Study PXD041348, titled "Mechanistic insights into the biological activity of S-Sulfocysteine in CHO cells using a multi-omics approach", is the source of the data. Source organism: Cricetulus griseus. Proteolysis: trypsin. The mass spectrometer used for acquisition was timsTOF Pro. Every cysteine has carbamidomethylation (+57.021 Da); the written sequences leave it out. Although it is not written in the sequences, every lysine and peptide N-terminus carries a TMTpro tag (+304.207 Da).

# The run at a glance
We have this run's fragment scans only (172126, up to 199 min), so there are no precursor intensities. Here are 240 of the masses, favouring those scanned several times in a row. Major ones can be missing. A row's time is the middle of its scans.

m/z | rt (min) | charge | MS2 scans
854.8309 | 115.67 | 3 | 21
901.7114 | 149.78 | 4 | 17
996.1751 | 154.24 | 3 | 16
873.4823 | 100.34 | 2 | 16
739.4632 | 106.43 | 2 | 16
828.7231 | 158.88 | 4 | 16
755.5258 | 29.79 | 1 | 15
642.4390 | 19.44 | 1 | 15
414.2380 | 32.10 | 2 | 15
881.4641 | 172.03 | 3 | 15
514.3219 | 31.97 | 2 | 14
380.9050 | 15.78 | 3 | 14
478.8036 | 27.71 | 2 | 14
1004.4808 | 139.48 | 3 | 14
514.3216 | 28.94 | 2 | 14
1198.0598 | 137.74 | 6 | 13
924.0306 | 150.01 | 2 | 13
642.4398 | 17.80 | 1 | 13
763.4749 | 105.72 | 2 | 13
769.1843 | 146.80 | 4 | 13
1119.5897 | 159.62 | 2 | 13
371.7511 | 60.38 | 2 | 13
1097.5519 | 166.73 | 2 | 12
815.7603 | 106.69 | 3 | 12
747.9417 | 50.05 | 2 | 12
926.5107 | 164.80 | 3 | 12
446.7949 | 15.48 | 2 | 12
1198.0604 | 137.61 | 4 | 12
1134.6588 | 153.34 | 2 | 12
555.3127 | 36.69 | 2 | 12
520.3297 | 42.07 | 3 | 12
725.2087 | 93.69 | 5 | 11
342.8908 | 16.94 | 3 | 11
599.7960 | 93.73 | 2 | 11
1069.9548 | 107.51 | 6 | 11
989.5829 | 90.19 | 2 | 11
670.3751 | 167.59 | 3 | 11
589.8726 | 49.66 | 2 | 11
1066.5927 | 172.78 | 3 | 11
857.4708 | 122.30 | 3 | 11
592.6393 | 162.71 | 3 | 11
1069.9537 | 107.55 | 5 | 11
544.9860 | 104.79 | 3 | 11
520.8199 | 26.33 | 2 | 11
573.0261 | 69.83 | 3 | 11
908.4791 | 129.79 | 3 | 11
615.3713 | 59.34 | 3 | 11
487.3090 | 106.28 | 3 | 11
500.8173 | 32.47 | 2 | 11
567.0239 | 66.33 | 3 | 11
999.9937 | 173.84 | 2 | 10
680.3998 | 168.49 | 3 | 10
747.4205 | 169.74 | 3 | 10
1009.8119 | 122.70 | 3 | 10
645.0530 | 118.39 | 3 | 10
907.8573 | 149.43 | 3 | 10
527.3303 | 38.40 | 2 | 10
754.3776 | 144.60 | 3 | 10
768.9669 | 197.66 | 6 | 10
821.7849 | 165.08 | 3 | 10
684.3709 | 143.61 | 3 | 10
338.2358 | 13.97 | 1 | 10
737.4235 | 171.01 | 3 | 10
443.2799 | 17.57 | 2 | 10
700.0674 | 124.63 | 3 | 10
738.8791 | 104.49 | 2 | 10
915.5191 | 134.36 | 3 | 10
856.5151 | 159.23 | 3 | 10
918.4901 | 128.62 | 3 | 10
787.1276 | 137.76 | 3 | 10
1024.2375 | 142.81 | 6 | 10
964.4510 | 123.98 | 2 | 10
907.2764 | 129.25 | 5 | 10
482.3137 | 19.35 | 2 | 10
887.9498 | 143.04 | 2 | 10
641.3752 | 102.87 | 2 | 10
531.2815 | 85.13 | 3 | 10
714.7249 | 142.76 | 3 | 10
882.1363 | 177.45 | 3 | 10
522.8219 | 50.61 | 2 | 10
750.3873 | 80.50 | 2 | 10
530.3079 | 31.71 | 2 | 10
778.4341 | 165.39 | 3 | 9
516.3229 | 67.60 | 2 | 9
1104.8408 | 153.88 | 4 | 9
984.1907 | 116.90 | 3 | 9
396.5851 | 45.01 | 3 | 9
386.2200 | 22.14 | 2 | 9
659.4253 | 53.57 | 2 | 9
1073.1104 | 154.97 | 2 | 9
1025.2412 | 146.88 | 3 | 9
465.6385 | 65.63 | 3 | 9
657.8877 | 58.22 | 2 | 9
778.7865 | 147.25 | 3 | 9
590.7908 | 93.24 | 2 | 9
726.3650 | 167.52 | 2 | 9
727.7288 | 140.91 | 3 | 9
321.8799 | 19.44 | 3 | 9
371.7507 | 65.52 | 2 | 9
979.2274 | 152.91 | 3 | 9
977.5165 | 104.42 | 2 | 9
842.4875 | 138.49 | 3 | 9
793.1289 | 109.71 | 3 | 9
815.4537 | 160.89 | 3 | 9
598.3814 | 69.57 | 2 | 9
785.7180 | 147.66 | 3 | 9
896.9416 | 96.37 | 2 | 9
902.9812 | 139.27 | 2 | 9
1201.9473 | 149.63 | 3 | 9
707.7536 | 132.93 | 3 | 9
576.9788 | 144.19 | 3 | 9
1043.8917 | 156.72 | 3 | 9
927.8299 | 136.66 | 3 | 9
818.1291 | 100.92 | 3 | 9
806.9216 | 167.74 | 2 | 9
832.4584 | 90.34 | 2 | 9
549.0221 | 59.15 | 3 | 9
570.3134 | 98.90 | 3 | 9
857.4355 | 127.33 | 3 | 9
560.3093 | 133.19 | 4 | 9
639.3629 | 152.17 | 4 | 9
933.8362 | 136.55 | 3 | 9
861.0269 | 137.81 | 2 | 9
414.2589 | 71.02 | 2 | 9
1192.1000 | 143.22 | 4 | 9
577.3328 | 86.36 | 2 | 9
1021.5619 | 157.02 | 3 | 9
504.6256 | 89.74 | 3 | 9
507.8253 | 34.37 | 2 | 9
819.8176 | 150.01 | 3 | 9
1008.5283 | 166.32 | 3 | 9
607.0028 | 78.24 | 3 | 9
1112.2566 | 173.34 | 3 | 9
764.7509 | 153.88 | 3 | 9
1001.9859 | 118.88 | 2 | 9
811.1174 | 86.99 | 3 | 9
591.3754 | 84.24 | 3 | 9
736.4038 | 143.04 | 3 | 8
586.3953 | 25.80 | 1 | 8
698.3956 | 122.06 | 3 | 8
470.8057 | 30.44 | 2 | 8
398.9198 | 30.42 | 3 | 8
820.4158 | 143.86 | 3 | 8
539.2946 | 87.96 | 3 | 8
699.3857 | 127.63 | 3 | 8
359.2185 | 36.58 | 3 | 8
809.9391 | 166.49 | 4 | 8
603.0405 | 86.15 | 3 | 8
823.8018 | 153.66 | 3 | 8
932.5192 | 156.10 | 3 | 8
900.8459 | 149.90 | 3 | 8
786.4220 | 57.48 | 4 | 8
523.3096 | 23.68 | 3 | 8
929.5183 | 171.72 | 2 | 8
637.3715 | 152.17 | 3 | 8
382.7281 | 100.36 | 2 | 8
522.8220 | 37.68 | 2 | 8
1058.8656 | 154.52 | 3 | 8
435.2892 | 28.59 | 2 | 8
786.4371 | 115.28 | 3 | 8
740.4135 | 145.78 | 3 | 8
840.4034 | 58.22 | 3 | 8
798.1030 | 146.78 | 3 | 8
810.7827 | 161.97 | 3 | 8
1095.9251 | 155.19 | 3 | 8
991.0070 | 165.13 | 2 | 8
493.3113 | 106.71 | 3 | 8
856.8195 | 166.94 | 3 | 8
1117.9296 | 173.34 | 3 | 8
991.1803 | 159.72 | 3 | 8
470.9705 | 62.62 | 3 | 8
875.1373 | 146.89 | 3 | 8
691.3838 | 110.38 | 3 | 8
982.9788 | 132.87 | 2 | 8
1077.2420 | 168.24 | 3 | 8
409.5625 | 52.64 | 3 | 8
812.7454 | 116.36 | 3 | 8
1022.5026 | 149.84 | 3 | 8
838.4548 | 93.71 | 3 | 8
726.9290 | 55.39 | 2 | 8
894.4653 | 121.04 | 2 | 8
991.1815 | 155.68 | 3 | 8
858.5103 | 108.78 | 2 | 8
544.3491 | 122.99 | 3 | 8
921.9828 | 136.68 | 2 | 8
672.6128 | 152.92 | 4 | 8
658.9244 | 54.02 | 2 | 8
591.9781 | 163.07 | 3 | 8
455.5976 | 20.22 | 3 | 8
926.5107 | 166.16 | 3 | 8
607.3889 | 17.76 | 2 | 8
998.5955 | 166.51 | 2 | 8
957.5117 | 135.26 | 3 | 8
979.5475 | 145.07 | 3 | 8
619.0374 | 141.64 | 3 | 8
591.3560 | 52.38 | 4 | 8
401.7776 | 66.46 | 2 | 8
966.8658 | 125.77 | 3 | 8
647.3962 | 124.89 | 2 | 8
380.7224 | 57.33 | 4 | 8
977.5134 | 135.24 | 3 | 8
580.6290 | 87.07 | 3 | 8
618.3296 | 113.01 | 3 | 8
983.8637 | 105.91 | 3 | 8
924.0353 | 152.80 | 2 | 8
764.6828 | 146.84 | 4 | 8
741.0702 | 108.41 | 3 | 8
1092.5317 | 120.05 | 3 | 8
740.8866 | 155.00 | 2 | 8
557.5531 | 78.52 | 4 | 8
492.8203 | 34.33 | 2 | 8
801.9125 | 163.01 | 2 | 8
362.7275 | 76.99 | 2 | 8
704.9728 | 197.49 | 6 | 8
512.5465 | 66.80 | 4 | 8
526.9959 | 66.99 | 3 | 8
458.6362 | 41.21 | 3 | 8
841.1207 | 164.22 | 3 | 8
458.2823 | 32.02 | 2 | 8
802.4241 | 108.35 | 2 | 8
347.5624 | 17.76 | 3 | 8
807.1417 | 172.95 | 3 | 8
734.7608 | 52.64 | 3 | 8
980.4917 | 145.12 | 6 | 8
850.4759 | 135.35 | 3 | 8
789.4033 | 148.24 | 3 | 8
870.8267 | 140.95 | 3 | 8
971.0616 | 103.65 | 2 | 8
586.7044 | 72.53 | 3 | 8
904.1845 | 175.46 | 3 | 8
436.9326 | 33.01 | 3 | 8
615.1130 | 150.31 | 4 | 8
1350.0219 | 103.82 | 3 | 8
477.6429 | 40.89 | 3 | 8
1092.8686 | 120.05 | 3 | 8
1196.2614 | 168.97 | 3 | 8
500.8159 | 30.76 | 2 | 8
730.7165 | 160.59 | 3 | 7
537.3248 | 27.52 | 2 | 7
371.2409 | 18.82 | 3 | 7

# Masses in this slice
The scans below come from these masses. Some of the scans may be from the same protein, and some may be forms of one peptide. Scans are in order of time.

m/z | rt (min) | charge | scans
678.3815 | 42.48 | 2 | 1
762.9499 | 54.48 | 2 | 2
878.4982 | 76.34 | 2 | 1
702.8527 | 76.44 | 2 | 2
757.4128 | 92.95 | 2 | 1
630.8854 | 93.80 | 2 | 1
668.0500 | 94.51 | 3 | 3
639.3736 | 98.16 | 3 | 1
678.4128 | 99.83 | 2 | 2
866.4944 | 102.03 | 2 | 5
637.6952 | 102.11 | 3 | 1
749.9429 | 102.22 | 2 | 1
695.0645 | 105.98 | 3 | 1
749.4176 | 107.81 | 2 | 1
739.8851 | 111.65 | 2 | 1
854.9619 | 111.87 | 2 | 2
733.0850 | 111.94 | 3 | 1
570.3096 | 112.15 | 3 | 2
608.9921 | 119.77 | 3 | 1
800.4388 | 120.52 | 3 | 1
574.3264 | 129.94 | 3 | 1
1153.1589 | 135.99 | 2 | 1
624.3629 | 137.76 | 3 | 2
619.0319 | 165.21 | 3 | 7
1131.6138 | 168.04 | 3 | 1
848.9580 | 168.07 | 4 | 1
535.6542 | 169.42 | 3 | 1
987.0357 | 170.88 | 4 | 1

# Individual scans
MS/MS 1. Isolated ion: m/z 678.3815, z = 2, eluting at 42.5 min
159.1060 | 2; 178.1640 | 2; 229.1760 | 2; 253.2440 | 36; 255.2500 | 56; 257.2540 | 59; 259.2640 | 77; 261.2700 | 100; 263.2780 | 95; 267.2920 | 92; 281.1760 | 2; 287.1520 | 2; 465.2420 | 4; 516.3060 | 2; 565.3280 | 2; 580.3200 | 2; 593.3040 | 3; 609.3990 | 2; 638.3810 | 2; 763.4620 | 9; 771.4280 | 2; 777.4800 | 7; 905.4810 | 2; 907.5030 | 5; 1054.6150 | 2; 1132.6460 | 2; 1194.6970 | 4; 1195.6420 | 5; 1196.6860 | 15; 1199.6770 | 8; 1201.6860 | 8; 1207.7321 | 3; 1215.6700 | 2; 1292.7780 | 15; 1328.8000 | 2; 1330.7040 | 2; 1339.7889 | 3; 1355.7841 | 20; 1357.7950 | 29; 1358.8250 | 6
Likeliest peptide: unassigned

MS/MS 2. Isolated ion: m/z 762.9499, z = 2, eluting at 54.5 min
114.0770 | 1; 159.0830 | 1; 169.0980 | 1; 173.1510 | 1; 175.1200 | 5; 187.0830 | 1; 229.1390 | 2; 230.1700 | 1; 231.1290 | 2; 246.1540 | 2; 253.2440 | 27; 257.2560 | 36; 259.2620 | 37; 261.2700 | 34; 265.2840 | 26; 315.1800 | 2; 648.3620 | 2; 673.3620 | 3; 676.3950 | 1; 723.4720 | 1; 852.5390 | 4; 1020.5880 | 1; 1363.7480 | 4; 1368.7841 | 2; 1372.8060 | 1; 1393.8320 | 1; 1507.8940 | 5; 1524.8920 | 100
Likeliest peptide: KDQLADAR
ID confidence: 0.90
Other possibilities: none
Source protein: DNA topoisomerase 1 (TOP1, Q07050)
Fragment ions: 175.1200: y1, 246.1540: y2, 673.3620: y6, 852.5390: b2, 1524.8920: precursor

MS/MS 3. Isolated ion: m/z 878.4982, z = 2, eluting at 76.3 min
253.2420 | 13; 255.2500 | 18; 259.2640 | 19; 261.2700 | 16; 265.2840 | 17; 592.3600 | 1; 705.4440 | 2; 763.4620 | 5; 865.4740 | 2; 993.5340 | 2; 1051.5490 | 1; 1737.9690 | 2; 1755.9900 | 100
Likeliest peptide: STVLCQPTGGK
ID confidence: 0.90
Other possibilities: none
Source protein: 40S ribosomal protein S27 (Rps27, A0A061IMX1)
Fragment ions: 763.4620: y5, 1051.5490: y7, 592.3600: b3, 705.4440: b4, 865.4740: b5, 993.5340: b6, 1755.9900: precursor

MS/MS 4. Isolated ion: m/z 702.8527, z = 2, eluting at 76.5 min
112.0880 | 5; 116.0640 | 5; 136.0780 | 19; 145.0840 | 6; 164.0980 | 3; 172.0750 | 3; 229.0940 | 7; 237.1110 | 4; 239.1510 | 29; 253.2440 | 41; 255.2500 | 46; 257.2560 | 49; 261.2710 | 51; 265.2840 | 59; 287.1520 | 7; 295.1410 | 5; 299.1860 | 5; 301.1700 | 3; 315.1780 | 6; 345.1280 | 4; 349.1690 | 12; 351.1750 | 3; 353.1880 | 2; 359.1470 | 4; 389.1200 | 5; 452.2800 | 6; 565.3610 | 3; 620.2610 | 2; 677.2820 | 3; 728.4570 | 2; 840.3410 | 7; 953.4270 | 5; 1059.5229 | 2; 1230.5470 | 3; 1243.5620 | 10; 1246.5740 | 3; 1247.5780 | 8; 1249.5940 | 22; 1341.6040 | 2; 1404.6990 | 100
Likeliest peptide: FIYGGCGGNR
ID confidence: 0.90
Other possibilities: none
Source protein: Amyloid beta precursor like protein 2 (Aplp2, A0A9J7JNS8)
Fragment ions: 620.2610: y6, 677.2820: y7, 840.3410: y8, 953.4270: y9, 452.2800: b1, 565.3610: b2, 1059.5229: b7, 1404.6990: precursor, 112.0880: imm R-NH3, 136.0780: imm Y

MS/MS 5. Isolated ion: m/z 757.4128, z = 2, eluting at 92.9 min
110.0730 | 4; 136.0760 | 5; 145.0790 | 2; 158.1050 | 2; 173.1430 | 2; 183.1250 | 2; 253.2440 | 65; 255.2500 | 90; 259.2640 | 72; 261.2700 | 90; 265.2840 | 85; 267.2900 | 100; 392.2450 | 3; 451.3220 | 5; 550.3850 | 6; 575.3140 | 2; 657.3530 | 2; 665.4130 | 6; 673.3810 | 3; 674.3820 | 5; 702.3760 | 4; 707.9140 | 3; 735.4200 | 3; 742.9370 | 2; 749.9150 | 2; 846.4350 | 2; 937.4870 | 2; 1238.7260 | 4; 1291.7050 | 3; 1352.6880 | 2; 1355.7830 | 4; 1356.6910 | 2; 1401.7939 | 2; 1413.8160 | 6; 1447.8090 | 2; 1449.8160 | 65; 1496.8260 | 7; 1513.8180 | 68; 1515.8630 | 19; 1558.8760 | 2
Likeliest peptide: SYFM[Oxidation]DVK
ID confidence: 0.65
Other possibilities: none
Source protein: 40S ribosomal protein S27 (Rps27, A0A061IMX1), if the peptide is right
Fragment ions: 451.3220: y1, 550.3850: y2, 665.4130: y3, 392.2450: b1, 702.3760: b3, 674.3820: a3, 1513.8180: precursor, 136.0760: imm Y

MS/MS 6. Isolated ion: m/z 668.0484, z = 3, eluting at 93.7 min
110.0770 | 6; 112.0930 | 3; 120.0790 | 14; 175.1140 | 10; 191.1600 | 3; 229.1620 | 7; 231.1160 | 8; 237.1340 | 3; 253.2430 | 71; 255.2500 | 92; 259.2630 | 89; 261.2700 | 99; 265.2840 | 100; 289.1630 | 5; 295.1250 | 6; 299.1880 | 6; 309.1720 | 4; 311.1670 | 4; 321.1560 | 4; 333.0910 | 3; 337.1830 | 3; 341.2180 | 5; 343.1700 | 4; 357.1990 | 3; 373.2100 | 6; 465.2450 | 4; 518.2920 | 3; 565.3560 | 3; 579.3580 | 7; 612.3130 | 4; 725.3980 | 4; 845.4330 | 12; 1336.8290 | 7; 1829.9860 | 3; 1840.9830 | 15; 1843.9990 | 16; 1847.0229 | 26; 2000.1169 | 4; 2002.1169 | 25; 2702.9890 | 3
Likeliest peptide: CFIKPTETLER
ID confidence: 0.90
Other possibilities: none
Source protein: Protein CLEC16A isoform X1 (Clec16a, A0A9J7GAQ0)
Fragment ions: 518.2920: y4, 845.4330: y7, 465.2450: b1, 612.3130: b2, 725.3980: b3, 579.3580: b4^2, 2002.1169: precursor, 120.0790: imm F

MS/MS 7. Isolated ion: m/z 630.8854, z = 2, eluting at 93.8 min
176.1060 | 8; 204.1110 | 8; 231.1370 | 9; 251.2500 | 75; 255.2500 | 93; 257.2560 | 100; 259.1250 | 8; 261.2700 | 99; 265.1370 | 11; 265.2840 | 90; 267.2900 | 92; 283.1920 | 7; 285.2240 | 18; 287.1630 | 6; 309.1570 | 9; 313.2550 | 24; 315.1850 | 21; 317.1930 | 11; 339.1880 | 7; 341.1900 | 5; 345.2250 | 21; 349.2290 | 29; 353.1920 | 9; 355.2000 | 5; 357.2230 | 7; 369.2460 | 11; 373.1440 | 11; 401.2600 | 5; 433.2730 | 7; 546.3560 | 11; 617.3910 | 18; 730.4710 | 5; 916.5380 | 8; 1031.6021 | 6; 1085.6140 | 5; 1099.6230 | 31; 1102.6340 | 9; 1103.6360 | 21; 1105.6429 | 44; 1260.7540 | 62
Likeliest peptide: GAIAIADAVR
ID confidence: 0.90
Other possibilities: none
Source protein: Ran GTPase-activating protein 1 (A0A8C2MHM4)
Fragment ions: 345.2250: y3, 433.2730: b2, 546.3560: b3, 617.3910: b4, 730.4710: b5, 916.5380: b7, 1260.7540: precursor

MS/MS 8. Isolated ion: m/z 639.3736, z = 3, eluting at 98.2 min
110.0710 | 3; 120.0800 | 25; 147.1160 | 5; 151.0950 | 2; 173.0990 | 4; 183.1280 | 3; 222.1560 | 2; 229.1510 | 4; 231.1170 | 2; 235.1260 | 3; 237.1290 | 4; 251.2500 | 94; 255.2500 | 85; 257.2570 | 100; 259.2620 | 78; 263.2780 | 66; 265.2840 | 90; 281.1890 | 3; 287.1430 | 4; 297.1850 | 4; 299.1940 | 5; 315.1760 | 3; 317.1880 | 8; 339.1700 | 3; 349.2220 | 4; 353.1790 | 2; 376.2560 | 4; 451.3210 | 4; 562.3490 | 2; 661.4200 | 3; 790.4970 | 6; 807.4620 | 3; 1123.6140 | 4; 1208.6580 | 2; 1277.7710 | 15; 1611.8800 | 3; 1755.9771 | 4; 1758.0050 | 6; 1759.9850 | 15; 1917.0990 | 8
Likeliest peptide: VASVFRDEASVK
ID confidence: 0.90
Other possibilities: none
Source protein: Ran GTPase-activating protein 1 (A0A8C2MHM4)
Fragment ions: 451.3210: y1, 562.3490: b3, 661.4200: b4, 1208.6580: b8, 120.0800: imm F

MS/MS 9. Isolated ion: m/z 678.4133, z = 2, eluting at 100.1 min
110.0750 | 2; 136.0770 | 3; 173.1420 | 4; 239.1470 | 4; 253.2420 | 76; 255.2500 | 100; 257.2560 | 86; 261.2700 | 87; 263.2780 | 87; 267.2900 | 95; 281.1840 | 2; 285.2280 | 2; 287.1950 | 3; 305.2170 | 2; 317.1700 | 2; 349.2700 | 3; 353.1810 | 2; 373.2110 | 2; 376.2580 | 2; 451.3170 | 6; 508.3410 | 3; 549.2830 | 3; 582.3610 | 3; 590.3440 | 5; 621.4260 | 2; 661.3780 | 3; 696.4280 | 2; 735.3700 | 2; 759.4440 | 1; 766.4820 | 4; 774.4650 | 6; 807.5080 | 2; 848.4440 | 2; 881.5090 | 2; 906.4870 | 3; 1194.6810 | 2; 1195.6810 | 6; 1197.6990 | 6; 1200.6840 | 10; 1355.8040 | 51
Likeliest peptide: AVDALMK
ID confidence: 0.75
Other possibilities: none
Source protein: Ran GTPase-activating protein 1 (A0A8C2MHM4), if the peptide is right
Fragment ions: 451.3170: y1, 582.3610: y2, 766.4820: y4, 881.5090: y5, 376.2580: b1, 590.3440: b3, 661.3780: b4, 774.4650: b5

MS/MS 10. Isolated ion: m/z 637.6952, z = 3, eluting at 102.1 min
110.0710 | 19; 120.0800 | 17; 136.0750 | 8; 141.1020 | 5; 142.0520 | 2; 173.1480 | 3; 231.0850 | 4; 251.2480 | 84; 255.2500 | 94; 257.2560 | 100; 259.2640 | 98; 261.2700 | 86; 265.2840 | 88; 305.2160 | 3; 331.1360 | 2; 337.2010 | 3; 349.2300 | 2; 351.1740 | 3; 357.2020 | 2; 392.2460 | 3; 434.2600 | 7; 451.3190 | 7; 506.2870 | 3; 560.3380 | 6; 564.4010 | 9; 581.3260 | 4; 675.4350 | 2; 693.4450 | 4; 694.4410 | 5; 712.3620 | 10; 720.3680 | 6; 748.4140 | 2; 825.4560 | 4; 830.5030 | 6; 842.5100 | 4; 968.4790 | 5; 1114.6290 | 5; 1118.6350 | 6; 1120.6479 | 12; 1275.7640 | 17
Likeliest peptide: SPACFTLHELK
ID confidence: 0.90
Other possibilities: none
Source protein: Ran GTPase-activating protein 1 (A0A8C2MHM4)
Fragment ions: 451.3190: y1, 564.4010: y2, 693.4450: y3, 830.5030: y4, 392.2460: b1, 560.3380: b3, 720.3680: b4, 968.4790: b6, 675.4350: y3-H2O, 110.0710: imm H, 120.0800: imm F, 305.2160: tag ion

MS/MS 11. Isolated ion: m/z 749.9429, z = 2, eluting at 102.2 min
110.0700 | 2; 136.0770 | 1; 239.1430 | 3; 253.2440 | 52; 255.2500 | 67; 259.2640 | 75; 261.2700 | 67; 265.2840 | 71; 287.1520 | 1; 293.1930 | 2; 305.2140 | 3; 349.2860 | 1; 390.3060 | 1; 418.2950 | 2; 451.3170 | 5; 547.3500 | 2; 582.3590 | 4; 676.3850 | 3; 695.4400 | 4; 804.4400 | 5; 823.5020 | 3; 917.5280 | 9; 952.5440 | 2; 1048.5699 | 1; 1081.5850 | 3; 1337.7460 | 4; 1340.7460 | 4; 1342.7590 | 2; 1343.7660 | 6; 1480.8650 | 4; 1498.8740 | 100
Likeliest peptide: LEEQLMK
ID confidence: 0.90
Other possibilities: none
Source protein: DNA topoisomerase 1 (TOP1, Q07050)
Fragment ions: 451.3170: y1, 582.3590: y2, 695.4400: y3, 823.5020: y4, 952.5440: y5, 1081.5850: y6, 418.2950: b1, 547.3500: b2, 676.3850: b3, 804.4400: b4, 917.5280: b5, 1048.5699: b6, 390.3060: a1, 1498.8740: precursor, 305.2140: tag ion

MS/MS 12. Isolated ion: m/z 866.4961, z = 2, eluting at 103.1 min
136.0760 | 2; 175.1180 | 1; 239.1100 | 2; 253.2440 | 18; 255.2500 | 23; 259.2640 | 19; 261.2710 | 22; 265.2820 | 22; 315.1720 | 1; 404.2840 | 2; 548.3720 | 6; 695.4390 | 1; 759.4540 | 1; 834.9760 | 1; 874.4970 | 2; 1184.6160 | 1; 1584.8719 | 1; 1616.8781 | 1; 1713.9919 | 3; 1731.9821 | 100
Likeliest peptide: VVQQDYFPK
ID confidence: 0.90
Other possibilities: none
Source protein: Ran GTPase-activating protein 1 (A0A8C2MHM4)
Fragment ions: 548.3720: y2, 695.4390: y3, 404.2840: b1, 759.4540: b4, 874.4970: b5, 1184.6160: b7, 1731.9821: precursor, 136.0760: imm Y

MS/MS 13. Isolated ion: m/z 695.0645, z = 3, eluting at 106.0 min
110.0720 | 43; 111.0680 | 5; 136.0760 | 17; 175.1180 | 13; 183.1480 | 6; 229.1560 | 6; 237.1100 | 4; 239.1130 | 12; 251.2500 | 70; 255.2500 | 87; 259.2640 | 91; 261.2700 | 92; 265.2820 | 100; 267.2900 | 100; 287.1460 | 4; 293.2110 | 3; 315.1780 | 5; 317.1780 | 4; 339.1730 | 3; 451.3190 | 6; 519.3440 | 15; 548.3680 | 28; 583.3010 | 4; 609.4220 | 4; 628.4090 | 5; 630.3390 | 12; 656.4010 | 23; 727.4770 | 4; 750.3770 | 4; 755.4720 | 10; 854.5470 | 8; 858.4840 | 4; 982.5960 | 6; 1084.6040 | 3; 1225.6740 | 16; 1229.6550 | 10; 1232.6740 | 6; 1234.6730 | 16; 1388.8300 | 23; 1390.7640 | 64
Relative to scan 12, this peptide measures about 351.19 Da heavier. Recurring here: scan 12's y2. Shifted by that mass: scan 12's b1 to 755.4720 (b4 here), b5 to 1225.6740 (b8 here).
Likeliest peptide: LTHVVQQDYFPK
ID confidence: 0.99
Other possibilities: none
Source protein: Ran GTPase-activating protein 1 (A0A8C2MHM4)
Fragment ions: 451.3190: y1, 548.3680: y2, 1229.6550: y7, 519.3440: b2, 656.4010: b3, 755.4720: b4, 854.5470: b5, 982.5960: b6, 1225.6740: b8, 628.4090: a3, 727.4770: a4, 110.0720: imm H, 136.0760: imm Y

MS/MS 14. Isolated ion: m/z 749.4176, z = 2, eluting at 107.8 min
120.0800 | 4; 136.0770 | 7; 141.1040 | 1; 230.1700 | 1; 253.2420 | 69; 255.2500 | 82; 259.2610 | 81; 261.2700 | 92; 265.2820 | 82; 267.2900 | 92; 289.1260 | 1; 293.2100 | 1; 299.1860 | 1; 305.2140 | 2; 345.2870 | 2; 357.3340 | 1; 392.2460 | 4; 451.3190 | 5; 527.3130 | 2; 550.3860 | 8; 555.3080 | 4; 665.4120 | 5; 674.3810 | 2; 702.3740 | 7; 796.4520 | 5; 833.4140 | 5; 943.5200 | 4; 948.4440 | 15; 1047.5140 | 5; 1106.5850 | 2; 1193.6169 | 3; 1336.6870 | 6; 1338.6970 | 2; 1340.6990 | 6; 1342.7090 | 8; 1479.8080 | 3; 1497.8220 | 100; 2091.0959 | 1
Likeliest peptide: SYFMDVK
ID confidence: 0.90
Other possibilities: none
Source protein: 40S ribosomal protein S27 (Rps27, A0A061IMX1)
Fragment ions: 451.3190: y1, 550.3860: y2, 665.4120: y3, 796.4520: y4, 943.5200: y5, 1106.5850: y6, 392.2460: b1, 555.3080: b2, 702.3740: b3, 833.4140: b4, 948.4440: b5, 1047.5140: b6, 527.3130: a2, 674.3810: a3, 1497.8220: precursor, 120.0800: imm F, 136.0770: imm Y, 305.2140: tag ion

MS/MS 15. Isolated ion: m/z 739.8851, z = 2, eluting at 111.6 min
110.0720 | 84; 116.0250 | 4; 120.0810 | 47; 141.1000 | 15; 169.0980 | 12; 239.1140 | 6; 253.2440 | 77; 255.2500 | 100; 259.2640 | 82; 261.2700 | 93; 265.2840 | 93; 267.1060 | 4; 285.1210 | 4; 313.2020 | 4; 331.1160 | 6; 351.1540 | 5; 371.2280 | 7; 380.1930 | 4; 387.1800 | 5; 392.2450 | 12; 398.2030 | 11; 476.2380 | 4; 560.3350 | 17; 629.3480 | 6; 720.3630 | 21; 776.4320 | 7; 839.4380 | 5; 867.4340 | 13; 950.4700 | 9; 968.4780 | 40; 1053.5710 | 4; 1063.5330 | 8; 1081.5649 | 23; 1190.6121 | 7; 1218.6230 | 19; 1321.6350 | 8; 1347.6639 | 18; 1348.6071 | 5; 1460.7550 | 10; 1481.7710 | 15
Relative to scan 10, the neutral mass is about 432.31 Da lighter. Recurring here: scan 10's b1, b3, b4 and b6. Moved by the same mass: scan 10's y4 to 398.2030 (y3 here).
Likeliest peptide: SPACFTLHEL
ID confidence: 0.99
Other possibilities: none
Source protein: Ran GTPase-activating protein 1 (A0A8C2MHM4)
Fragment ions: 398.2030: y3, 392.2450: b1, 560.3350: b3, 720.3630: b4, 867.4340: b5, 968.4780: b6, 1081.5649: b7, 1218.6230: b8, 1347.6639: b9, 380.1930: y3-H2O, 950.4700: b6-H2O, 839.4380: a5, 1053.5710: a7, 110.0720: imm H, 120.0810: imm F

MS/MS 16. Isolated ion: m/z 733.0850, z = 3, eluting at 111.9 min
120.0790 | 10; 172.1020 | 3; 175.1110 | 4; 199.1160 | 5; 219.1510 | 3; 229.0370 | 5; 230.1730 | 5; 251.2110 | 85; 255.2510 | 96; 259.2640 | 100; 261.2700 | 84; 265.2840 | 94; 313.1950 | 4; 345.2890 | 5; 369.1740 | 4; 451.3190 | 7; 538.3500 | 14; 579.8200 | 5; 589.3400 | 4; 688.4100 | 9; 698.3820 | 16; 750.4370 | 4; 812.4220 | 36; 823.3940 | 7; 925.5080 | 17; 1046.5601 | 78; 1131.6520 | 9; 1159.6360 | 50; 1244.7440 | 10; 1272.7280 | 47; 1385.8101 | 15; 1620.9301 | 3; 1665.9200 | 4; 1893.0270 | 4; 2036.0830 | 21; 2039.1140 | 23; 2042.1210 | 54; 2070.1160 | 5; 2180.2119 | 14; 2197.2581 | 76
Likeliest peptide: RIMPEDIIINCSK
ID confidence: 0.99
Other possibilities: none
Source protein: DNA topoisomerase 1 (TOP1, Q07050)
Fragment ions: 451.3190: y1, 538.3500: y2, 698.3820: y3, 812.4220: y4, 925.5080: y5, 1046.5601: b6, 1159.6360: b7, 1272.7280: b8, 1385.8101: b9, 750.4370: b10^2, 688.4100: b3-NH3, 1131.6520: a7

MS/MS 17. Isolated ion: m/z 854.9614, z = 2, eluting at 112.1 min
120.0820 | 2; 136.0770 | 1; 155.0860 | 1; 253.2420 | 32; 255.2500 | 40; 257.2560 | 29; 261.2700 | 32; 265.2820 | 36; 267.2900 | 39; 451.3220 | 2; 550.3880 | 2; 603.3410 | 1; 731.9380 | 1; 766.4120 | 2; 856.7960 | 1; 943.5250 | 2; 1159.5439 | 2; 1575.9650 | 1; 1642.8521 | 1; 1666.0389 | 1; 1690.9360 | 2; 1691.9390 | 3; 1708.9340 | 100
Against scan 14, the neutral mass is about 211.09 Da heavier. Recurring here: scan 14's y1, y2 and y5. Shifted by that mass: scan 14's b1 to 603.3410 (b3 here), b2 to 766.4120 (b4 here), b5 to 1159.5439 (b7 here).
Likeliest peptide: PNSYFMDVK
ID confidence: 0.80
Other possibilities: none
Source protein: 40S ribosomal protein S27 (Rps27, A0A061IMX1), if the peptide is right
Fragment ions: 451.3220: y1, 550.3880: y2, 943.5250: y5, 603.3410: b3, 766.4120: b4, 1159.5439: b7, 1708.9340: precursor, 120.0820: imm F, 136.0770: imm Y

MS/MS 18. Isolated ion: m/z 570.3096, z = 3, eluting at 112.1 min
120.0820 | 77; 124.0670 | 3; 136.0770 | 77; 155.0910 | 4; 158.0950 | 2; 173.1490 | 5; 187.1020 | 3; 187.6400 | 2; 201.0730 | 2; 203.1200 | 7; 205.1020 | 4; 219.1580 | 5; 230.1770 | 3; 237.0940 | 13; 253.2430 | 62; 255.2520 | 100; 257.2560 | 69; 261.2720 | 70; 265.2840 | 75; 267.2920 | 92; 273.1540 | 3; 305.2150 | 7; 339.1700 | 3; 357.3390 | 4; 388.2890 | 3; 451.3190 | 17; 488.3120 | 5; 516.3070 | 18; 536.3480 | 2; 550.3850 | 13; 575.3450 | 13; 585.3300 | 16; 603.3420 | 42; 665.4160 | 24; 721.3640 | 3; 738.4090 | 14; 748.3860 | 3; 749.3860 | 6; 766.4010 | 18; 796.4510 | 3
Compared with scan 14, this peptide measures about 211.09 Da heavier. Shared peaks include scan 14's y1, y2, y3 and y4. Shifted by that mass: that scan's b1 to 603.3420 (b3 here), b2 to 766.4010 (b4 here).
Likeliest peptide: PNSYFMDVK
ID confidence: 0.99
Other possibilities: none
Source protein: 40S ribosomal protein S27 (Rps27, A0A061IMX1)
Fragment ions: 451.3190: y1, 550.3850: y2, 665.4160: y3, 796.4510: y4, 516.3070: b2, 603.3420: b3, 766.4010: b4, 585.3300: b3-H2O, 748.3860: b4-H2O, 488.3120: a2, 575.3450: a3, 738.4090: a4, 120.0820: imm F, 136.0770: imm Y, 305.2150: tag ion

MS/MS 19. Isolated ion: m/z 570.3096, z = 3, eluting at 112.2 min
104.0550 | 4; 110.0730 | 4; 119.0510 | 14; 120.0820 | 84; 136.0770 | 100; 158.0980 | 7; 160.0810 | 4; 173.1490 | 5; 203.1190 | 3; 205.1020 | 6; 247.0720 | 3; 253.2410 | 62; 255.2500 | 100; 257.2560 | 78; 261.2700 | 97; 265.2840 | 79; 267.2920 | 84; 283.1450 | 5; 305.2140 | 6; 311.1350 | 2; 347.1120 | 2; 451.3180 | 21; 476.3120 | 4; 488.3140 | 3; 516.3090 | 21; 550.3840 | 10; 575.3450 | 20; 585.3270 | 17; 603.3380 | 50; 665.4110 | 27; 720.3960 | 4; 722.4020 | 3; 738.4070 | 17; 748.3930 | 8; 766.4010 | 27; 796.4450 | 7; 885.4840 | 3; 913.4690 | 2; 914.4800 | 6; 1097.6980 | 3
The same precursor as scan 18 and at about the same time. The peaks in common include that scan's b2, b3, b4, y1, y2, y3 and y4.
Likeliest peptide: PNSYFMDVK
ID confidence: 0.99
Other possibilities: none
Source protein: 40S ribosomal protein S27 (Rps27, A0A061IMX1)
Fragment ions: 451.3180: y1, 550.3840: y2, 665.4110: y3, 796.4450: y4, 516.3090: b2, 603.3380: b3, 766.4010: b4, 913.4690: b5, 585.3270: b3-H2O, 748.3930: b4-H2O, 488.3140: a2, 575.3450: a3, 738.4070: a4, 247.0720: internal MD, 283.1450: internal YF-CO, 311.1350: internal YF, 120.0820: imm F, 136.0770: imm Y, 305.2140: tag ion

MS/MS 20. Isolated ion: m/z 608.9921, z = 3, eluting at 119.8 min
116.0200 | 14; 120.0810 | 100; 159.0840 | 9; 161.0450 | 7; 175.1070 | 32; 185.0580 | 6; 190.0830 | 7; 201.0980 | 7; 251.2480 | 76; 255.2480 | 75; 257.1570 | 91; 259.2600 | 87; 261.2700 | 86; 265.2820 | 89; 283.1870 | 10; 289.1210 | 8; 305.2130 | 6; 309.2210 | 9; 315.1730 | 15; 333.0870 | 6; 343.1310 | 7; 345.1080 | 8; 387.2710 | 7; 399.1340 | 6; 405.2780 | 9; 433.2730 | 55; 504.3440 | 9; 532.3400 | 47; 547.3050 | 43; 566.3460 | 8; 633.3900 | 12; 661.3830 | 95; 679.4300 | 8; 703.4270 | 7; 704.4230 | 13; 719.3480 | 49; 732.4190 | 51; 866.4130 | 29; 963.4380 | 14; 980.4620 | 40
Likeliest peptide: QVEAINFGDCLVR
ID confidence: 0.99
Other possibilities: none
Source protein: Ran GTPase-activating protein 1 (A0A8C2MHM4)
Fragment ions: 387.2710: y3, 547.3050: y4, 719.3480: y6, 866.4130: y7, 980.4620: y8, 433.2730: b1, 532.3400: b2, 661.3830: b3, 732.4190: b4, 257.1570: y2-NH3, 963.4380: y8-NH3, 405.2780: a1, 504.3440: a2, 633.3900: a3, 704.4230: a4, 333.0870: internal GDC, 120.0810: imm F, 305.2130: tag ion

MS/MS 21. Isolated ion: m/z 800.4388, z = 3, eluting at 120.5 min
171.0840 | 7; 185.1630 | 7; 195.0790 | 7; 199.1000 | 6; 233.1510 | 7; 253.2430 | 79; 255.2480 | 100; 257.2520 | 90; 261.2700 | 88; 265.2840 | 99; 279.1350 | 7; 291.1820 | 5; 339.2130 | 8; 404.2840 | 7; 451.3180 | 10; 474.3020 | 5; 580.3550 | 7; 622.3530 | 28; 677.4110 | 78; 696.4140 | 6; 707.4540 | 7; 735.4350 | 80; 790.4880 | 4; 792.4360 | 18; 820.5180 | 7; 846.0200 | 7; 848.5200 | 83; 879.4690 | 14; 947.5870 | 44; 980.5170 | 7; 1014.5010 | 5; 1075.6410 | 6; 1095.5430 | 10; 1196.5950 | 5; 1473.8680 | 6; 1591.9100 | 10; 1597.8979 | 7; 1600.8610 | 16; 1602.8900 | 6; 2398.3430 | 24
Likeliest peptide: VSMLIVQQTDTSDPEK
ID confidence: 0.99
Other possibilities: none
Source protein: Ran GTPase-activating protein 1 (A0A8C2MHM4)
Fragment ions: 451.3180: y1, 580.3550: y2, 677.4110: y3, 339.2130: y3^2, 792.4360: y4, 879.4690: y5, 980.5170: y6, 1095.5430: y7, 1196.5950: y8, 404.2840: b1, 622.3530: b3, 735.4350: b4, 848.5200: b5, 947.5870: b6, 1075.6410: b7

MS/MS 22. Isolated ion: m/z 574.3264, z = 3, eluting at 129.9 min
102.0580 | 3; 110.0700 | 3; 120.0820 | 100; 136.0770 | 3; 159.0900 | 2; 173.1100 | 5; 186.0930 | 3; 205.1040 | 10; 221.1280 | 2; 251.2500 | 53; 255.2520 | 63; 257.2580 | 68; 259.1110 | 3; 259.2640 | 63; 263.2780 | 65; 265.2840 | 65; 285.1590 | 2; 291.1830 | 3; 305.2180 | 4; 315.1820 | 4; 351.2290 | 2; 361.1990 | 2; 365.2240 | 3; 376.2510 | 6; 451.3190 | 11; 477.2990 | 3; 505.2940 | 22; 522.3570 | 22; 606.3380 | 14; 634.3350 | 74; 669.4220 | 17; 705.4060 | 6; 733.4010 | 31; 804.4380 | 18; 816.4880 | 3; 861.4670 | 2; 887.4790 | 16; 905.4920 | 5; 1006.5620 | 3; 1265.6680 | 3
Likeliest peptide: AEEVATFFAK
ID confidence: 0.99
Other possibilities: none
Source protein: DNA topoisomerase 1 (TOP1, Q07050)
Fragment ions: 451.3190: y1, 522.3570: y2, 669.4220: y3, 816.4880: y4, 376.2510: b1, 505.2940: b2, 634.3350: b3, 733.4010: b4, 804.4380: b5, 905.4920: b6, 887.4790: b6-H2O, 477.2990: a2, 606.3380: a3, 705.4060: a4, 120.0820: imm F

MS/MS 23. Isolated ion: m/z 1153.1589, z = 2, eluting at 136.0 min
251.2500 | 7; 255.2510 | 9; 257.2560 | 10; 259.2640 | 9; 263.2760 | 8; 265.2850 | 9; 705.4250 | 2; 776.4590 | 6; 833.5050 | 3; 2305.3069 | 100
Likeliest peptide: GPVFAPPYEPLPEGVK
ID confidence: 0.60
Other possibilities: none
Source protein: DNA topoisomerase 1 (TOP1, Q07050), if the peptide is right
Fragment ions: 833.5050: y5, 705.4250: b4, 776.4590: b5, 2305.3069: precursor

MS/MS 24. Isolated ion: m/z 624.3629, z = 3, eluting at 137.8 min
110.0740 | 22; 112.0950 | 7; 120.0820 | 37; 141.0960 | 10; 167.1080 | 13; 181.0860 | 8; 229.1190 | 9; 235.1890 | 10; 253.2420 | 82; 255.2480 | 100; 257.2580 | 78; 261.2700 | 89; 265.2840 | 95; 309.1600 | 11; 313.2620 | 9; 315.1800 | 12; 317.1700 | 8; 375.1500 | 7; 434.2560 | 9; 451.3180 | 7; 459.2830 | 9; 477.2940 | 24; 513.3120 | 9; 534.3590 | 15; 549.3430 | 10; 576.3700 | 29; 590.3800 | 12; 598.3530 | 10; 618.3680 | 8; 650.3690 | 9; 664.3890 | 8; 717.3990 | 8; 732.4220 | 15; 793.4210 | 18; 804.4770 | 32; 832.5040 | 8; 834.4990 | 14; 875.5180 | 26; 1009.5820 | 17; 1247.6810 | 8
Likeliest peptide: TAVLDAVDALM[Oxidation]K
ID confidence: 0.99
Other possibilities: none
Source protein: Ran GTPase-activating protein 1 (A0A8C2MHM4)
Fragment ions: 451.3180: y1, 598.3530: y2, 477.2940: b2, 576.3700: b3, 804.4770: b5, 875.5180: b6, 534.3590: y2-CH4SO, 459.2830: b2-H2O, 618.3680: precursor-H2O^3

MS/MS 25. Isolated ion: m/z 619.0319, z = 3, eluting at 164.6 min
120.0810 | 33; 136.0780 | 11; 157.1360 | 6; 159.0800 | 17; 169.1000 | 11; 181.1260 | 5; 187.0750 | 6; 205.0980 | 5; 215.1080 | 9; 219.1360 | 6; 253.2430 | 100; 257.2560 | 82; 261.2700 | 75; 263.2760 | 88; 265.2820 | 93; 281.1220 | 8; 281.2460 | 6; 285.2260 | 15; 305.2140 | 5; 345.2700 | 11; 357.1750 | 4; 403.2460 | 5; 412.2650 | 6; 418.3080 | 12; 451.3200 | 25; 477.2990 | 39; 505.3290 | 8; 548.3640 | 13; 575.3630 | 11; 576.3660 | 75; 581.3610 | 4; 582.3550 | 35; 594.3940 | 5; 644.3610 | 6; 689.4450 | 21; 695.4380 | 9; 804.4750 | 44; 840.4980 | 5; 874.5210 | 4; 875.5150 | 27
Relative to scan 24, the neutral mass is about 15.99 Da lighter. The peaks in common include scan 24's b2, b3, b5, b6 and y1. Moved by the same mass: that scan's y2 to 582.3550.
Likeliest peptide: TAVLDAVDALMK
ID confidence: 0.99
Other possibilities: none
Source protein: Ran GTPase-activating protein 1 (A0A8C2MHM4)
Fragment ions: 451.3200: y1, 582.3550: y2, 695.4380: y3, 477.2990: b2, 576.3660: b3, 689.4450: b4, 804.4750: b5, 875.5150: b6, 548.3640: a3, 357.1750: internal AVDA, 305.2140: tag ion

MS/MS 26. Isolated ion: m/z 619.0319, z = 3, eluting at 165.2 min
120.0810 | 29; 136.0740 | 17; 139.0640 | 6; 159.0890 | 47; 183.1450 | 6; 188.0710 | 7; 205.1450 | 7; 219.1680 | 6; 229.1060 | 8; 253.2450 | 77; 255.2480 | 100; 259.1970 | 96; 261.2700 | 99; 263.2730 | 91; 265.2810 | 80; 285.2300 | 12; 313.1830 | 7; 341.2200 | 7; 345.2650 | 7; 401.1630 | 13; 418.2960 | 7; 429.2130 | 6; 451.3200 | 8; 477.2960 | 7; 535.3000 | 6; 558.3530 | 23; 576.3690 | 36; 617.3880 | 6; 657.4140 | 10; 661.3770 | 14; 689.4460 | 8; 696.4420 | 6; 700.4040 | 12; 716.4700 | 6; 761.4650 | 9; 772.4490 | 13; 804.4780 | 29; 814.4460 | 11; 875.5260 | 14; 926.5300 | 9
Same precursor as scan 25. Shared peaks include scan 25's b2, b3, b4, b5, b6 and y1.
Likeliest peptide: TAVLDAVDALMK
ID confidence: 0.90
Other possibilities: none
Source protein: Ran GTPase-activating protein 1 (A0A8C2MHM4)
Fragment ions: 451.3200: y1, 477.2960: b2, 576.3690: b3, 689.4460: b4, 804.4780: b5, 875.5260: b6, 558.3530: b3-H2O

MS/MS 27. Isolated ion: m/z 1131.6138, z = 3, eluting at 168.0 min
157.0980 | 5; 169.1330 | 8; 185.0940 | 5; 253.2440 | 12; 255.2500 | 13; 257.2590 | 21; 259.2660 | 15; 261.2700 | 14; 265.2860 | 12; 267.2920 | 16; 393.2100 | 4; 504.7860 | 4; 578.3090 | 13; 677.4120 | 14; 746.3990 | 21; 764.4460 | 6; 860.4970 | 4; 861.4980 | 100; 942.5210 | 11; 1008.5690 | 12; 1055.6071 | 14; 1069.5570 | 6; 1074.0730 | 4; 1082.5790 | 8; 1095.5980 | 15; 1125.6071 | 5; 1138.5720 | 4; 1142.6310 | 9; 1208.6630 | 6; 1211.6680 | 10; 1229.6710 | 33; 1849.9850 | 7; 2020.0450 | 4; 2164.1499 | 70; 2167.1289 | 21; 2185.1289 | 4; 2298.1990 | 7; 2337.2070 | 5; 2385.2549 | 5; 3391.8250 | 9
Likeliest peptide: SGEPAPVLSSPPPTDLSTFLSFPSPEK
ID confidence: 0.99
Other possibilities: none
Source protein: Ran GTPase-activating protein 1 (A0A8C2MHM4)
Fragment ions: 677.4120: y3, 764.4460: y4, 861.4980: y5, 1008.5690: y6, 504.7860: y6^2, 1095.5980: y7, 2164.1499: y17, 1082.5790: y17^2, 578.3090: b3, 746.3990: b5, 942.5210: b7, 1055.6071: b8, 1142.6310: b9, 1229.6710: b10, 1849.9850: b16, 2185.1289: b19, 2298.1990: b20, 2385.2549: b21, 1074.0730: y17-NH3^2, 1211.6680: b10-H2O, 2020.0450: b18-H2O, 2167.1289: b19-H2O, 1125.6071: precursor-H2O^3, 393.2100: internal PPPT

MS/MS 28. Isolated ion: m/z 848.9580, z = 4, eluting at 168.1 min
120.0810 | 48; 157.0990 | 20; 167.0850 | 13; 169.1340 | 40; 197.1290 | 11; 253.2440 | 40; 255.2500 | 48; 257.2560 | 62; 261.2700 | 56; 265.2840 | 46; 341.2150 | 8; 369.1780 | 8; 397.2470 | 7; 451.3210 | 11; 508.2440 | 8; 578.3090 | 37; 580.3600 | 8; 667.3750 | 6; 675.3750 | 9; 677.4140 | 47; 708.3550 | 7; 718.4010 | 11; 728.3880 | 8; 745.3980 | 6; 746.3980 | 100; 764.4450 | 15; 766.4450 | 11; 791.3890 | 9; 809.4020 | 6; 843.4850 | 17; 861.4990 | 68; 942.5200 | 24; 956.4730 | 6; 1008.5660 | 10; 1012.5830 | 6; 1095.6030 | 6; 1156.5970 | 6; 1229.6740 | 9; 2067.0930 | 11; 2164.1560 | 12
Same neutral mass as scan 27, at another charge and at about the same time. Recurring here: scan 27's b7, b10, y3, y4, y5, y6, y7 and y17.
Likeliest peptide: SGEPAPVLSSPPPTDLSTFLSFPSPEK
ID confidence: 0.99
Other possibilities: none
Source protein: Ran GTPase-activating protein 1 (A0A8C2MHM4)
Fragment ions: 451.3210: y1, 580.3600: y2, 677.4140: y3, 764.4450: y4, 861.4990: y5, 1008.5660: y6, 1095.6030: y7, 2067.0930: y16, 2164.1560: y17, 578.3090: b3, 746.3980: b5, 942.5200: b7, 1229.6740: b10, 843.4850: y5-H2O, 728.3880: b5-H2O, 718.4010: a5, 169.1340: internal PV-CO, 197.1290: internal PV, 369.1780: internal SSPP, 397.2470: internal PVLS, 120.0810: imm F

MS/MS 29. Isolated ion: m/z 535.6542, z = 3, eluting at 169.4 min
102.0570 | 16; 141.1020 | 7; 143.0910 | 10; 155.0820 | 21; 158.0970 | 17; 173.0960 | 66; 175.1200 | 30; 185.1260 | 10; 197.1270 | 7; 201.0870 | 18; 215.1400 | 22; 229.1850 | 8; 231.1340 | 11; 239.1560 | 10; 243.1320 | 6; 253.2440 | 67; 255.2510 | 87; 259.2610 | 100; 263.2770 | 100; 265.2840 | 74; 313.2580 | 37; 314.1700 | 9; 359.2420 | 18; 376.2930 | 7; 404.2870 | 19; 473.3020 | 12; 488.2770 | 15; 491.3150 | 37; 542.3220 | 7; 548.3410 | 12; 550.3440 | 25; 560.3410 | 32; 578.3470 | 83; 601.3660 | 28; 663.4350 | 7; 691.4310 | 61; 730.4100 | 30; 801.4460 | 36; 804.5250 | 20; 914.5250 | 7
Likeliest peptide: VSSLLAELEAIR
ID confidence: 0.99
Other possibilities: none
Source protein: Transcription termination factor 2 (Ttf2, A0A8C2LKP0)
Fragment ions: 175.1200: y1, 359.2420: y3, 488.2770: y4, 601.3660: y5, 730.4100: y6, 801.4460: y7, 914.5250: y8, 404.2870: b1, 491.3150: b2, 578.3470: b3, 691.4310: b4, 804.5250: b5, 473.3020: b2-H2O, 560.3410: b3-H2O, 376.2930: a1, 550.3440: a3, 663.4350: a4, 314.1700: internal LAE

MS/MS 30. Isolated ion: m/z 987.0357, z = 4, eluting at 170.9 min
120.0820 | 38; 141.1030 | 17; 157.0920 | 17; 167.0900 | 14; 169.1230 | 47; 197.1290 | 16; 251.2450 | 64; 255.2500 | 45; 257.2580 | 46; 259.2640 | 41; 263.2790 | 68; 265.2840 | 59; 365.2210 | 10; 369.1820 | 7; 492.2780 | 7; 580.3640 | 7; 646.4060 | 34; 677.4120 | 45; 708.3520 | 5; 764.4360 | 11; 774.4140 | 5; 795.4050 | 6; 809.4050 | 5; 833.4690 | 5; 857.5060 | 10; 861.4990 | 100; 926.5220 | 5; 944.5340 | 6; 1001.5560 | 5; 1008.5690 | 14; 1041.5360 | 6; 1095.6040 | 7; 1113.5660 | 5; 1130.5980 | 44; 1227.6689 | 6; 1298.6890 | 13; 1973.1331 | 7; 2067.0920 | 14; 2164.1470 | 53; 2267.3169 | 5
Against scan 27, the neutral mass is about 552.29 Da heavier. Recurring here: that scan's y3, y4, y5, y6, y7 and y17. Moved by the same mass: that scan's b3 to 1130.5980 (b8 here), b5 to 1298.6890 (b10 here).
Likeliest peptide: ILDPNSGEPAPVLSSPPPTDLSTFLSFPSPEK
ID confidence: 0.90
Other possibilities: none
Source protein: Ran GTPase-activating protein 1 (A0A8C2MHM4)
Fragment ions: 580.3640: y2, 677.4120: y3, 764.4360: y4, 861.4990: y5, 1008.5690: y6, 1095.6040: y7, 2067.0920: y16, 2164.1470: y17, 646.4060: b3, 857.5060: b5, 944.5340: b6, 1001.5560: b7, 1130.5980: b8, 1227.6689: b9, 1298.6890: b10, 926.5220: b6-H2O, 1113.5660: b8-NH3, 197.1290: internal PV, 120.0820: imm F

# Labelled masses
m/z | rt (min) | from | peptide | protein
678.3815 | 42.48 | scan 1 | no label | -
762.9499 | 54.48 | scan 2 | KDQLADAR | TOP1
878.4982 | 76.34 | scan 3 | STVLCQPTGGK | Rps27
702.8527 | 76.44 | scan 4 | FIYGGCGGNR | Aplp2
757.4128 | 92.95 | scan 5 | SYFM[Oxidation]DVK (uncertain) | Rps27, if the peptide is right
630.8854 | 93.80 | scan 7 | GAIAIADAVR | Ran GTPase-activating protein 1 (A0A8C2MHM4)
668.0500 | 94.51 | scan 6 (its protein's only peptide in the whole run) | CFIKPTETLER | Clec16a (rests on one peptide)
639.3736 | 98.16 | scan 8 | VASVFRDEASVK | Ran GTPase-activating protein 1 (A0A8C2MHM4)
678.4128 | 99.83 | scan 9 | AVDALMK (uncertain) | Ran GTPase-activating protein 1 (A0A8C2MHM4), if the peptide is right
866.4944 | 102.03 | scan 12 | VVQQDYFPK | Ran GTPase-activating protein 1 (A0A8C2MHM4)
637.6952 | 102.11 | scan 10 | SPACFTLHELK | Ran GTPase-activating protein 1 (A0A8C2MHM4)
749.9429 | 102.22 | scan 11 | LEEQLMK | TOP1
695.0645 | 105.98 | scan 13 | LTHVVQQDYFPK | Ran GTPase-activating protein 1 (A0A8C2MHM4)
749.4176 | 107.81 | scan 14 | SYFMDVK | Rps27
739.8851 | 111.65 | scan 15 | SPACFTLHEL | Ran GTPase-activating protein 1 (A0A8C2MHM4)
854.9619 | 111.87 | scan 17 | PNSYFMDVK (uncertain) | Rps27, if the peptide is right
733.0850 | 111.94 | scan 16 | RIMPEDIIINCSK | TOP1
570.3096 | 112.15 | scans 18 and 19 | PNSYFMDVK | Rps27
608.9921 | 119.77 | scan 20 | QVEAINFGDCLVR | Ran GTPase-activating protein 1 (A0A8C2MHM4)
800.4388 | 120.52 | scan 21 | VSMLIVQQTDTSDPEK | Ran GTPase-activating protein 1 (A0A8C2MHM4)
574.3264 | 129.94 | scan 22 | AEEVATFFAK | TOP1
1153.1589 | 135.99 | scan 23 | GPVFAPPYEPLPEGVK (uncertain) | TOP1, if the peptide is right
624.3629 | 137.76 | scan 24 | TAVLDAVDALM[Oxidation]K | Ran GTPase-activating protein 1 (A0A8C2MHM4)
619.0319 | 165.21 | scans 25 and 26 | TAVLDAVDALMK | Ran GTPase-activating protein 1 (A0A8C2MHM4)
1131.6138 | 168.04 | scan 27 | SGEPAPVLSSPPPTDLSTFLSFPSPEK | Ran GTPase-activating protein 1 (A0A8C2MHM4)
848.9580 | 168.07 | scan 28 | SGEPAPVLSSPPPTDLSTFLSFPSPEK | Ran GTPase-activating protein 1 (A0A8C2MHM4)
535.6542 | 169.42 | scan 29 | VSSLLAELEAIR | Ttf2
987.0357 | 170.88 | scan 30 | ILDPNSGEPAPVLSSPPPTDLSTFLSFPSPEK | Ran GTPase-activating protein 1 (A0A8C2MHM4)

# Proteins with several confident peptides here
- Scans 2, 11, 16 and 22: 4 peptides of DNA topoisomerase 1 (TOP1, Q07050). These scans cover residues 255-264, 378-390, 657-664 and 696-702 of its 767 residues. Scan 23 may belong here too.
- Scans 3, 14, 18 and 19: 3 peptides of 40S ribosomal protein S27 (Rps27, A0A061IMX1). These scans cover residues 28-36 and 60-70 of its 84 residues. Scans 5 and 17 may belong here too.
- Scans 7, 8, 10, 12, 13, 15, 20, 21, 24, 25, 26, 27, 28 and 30: 11 peptides of Ran GTPase-activating protein 1 (A0A8C2MHM4). These scans cover residues 139-149, 266-278, 281-290, 414-445, 453-468, 476-499 and 542-553 of its 587 residues. Scan 9 may belong here too.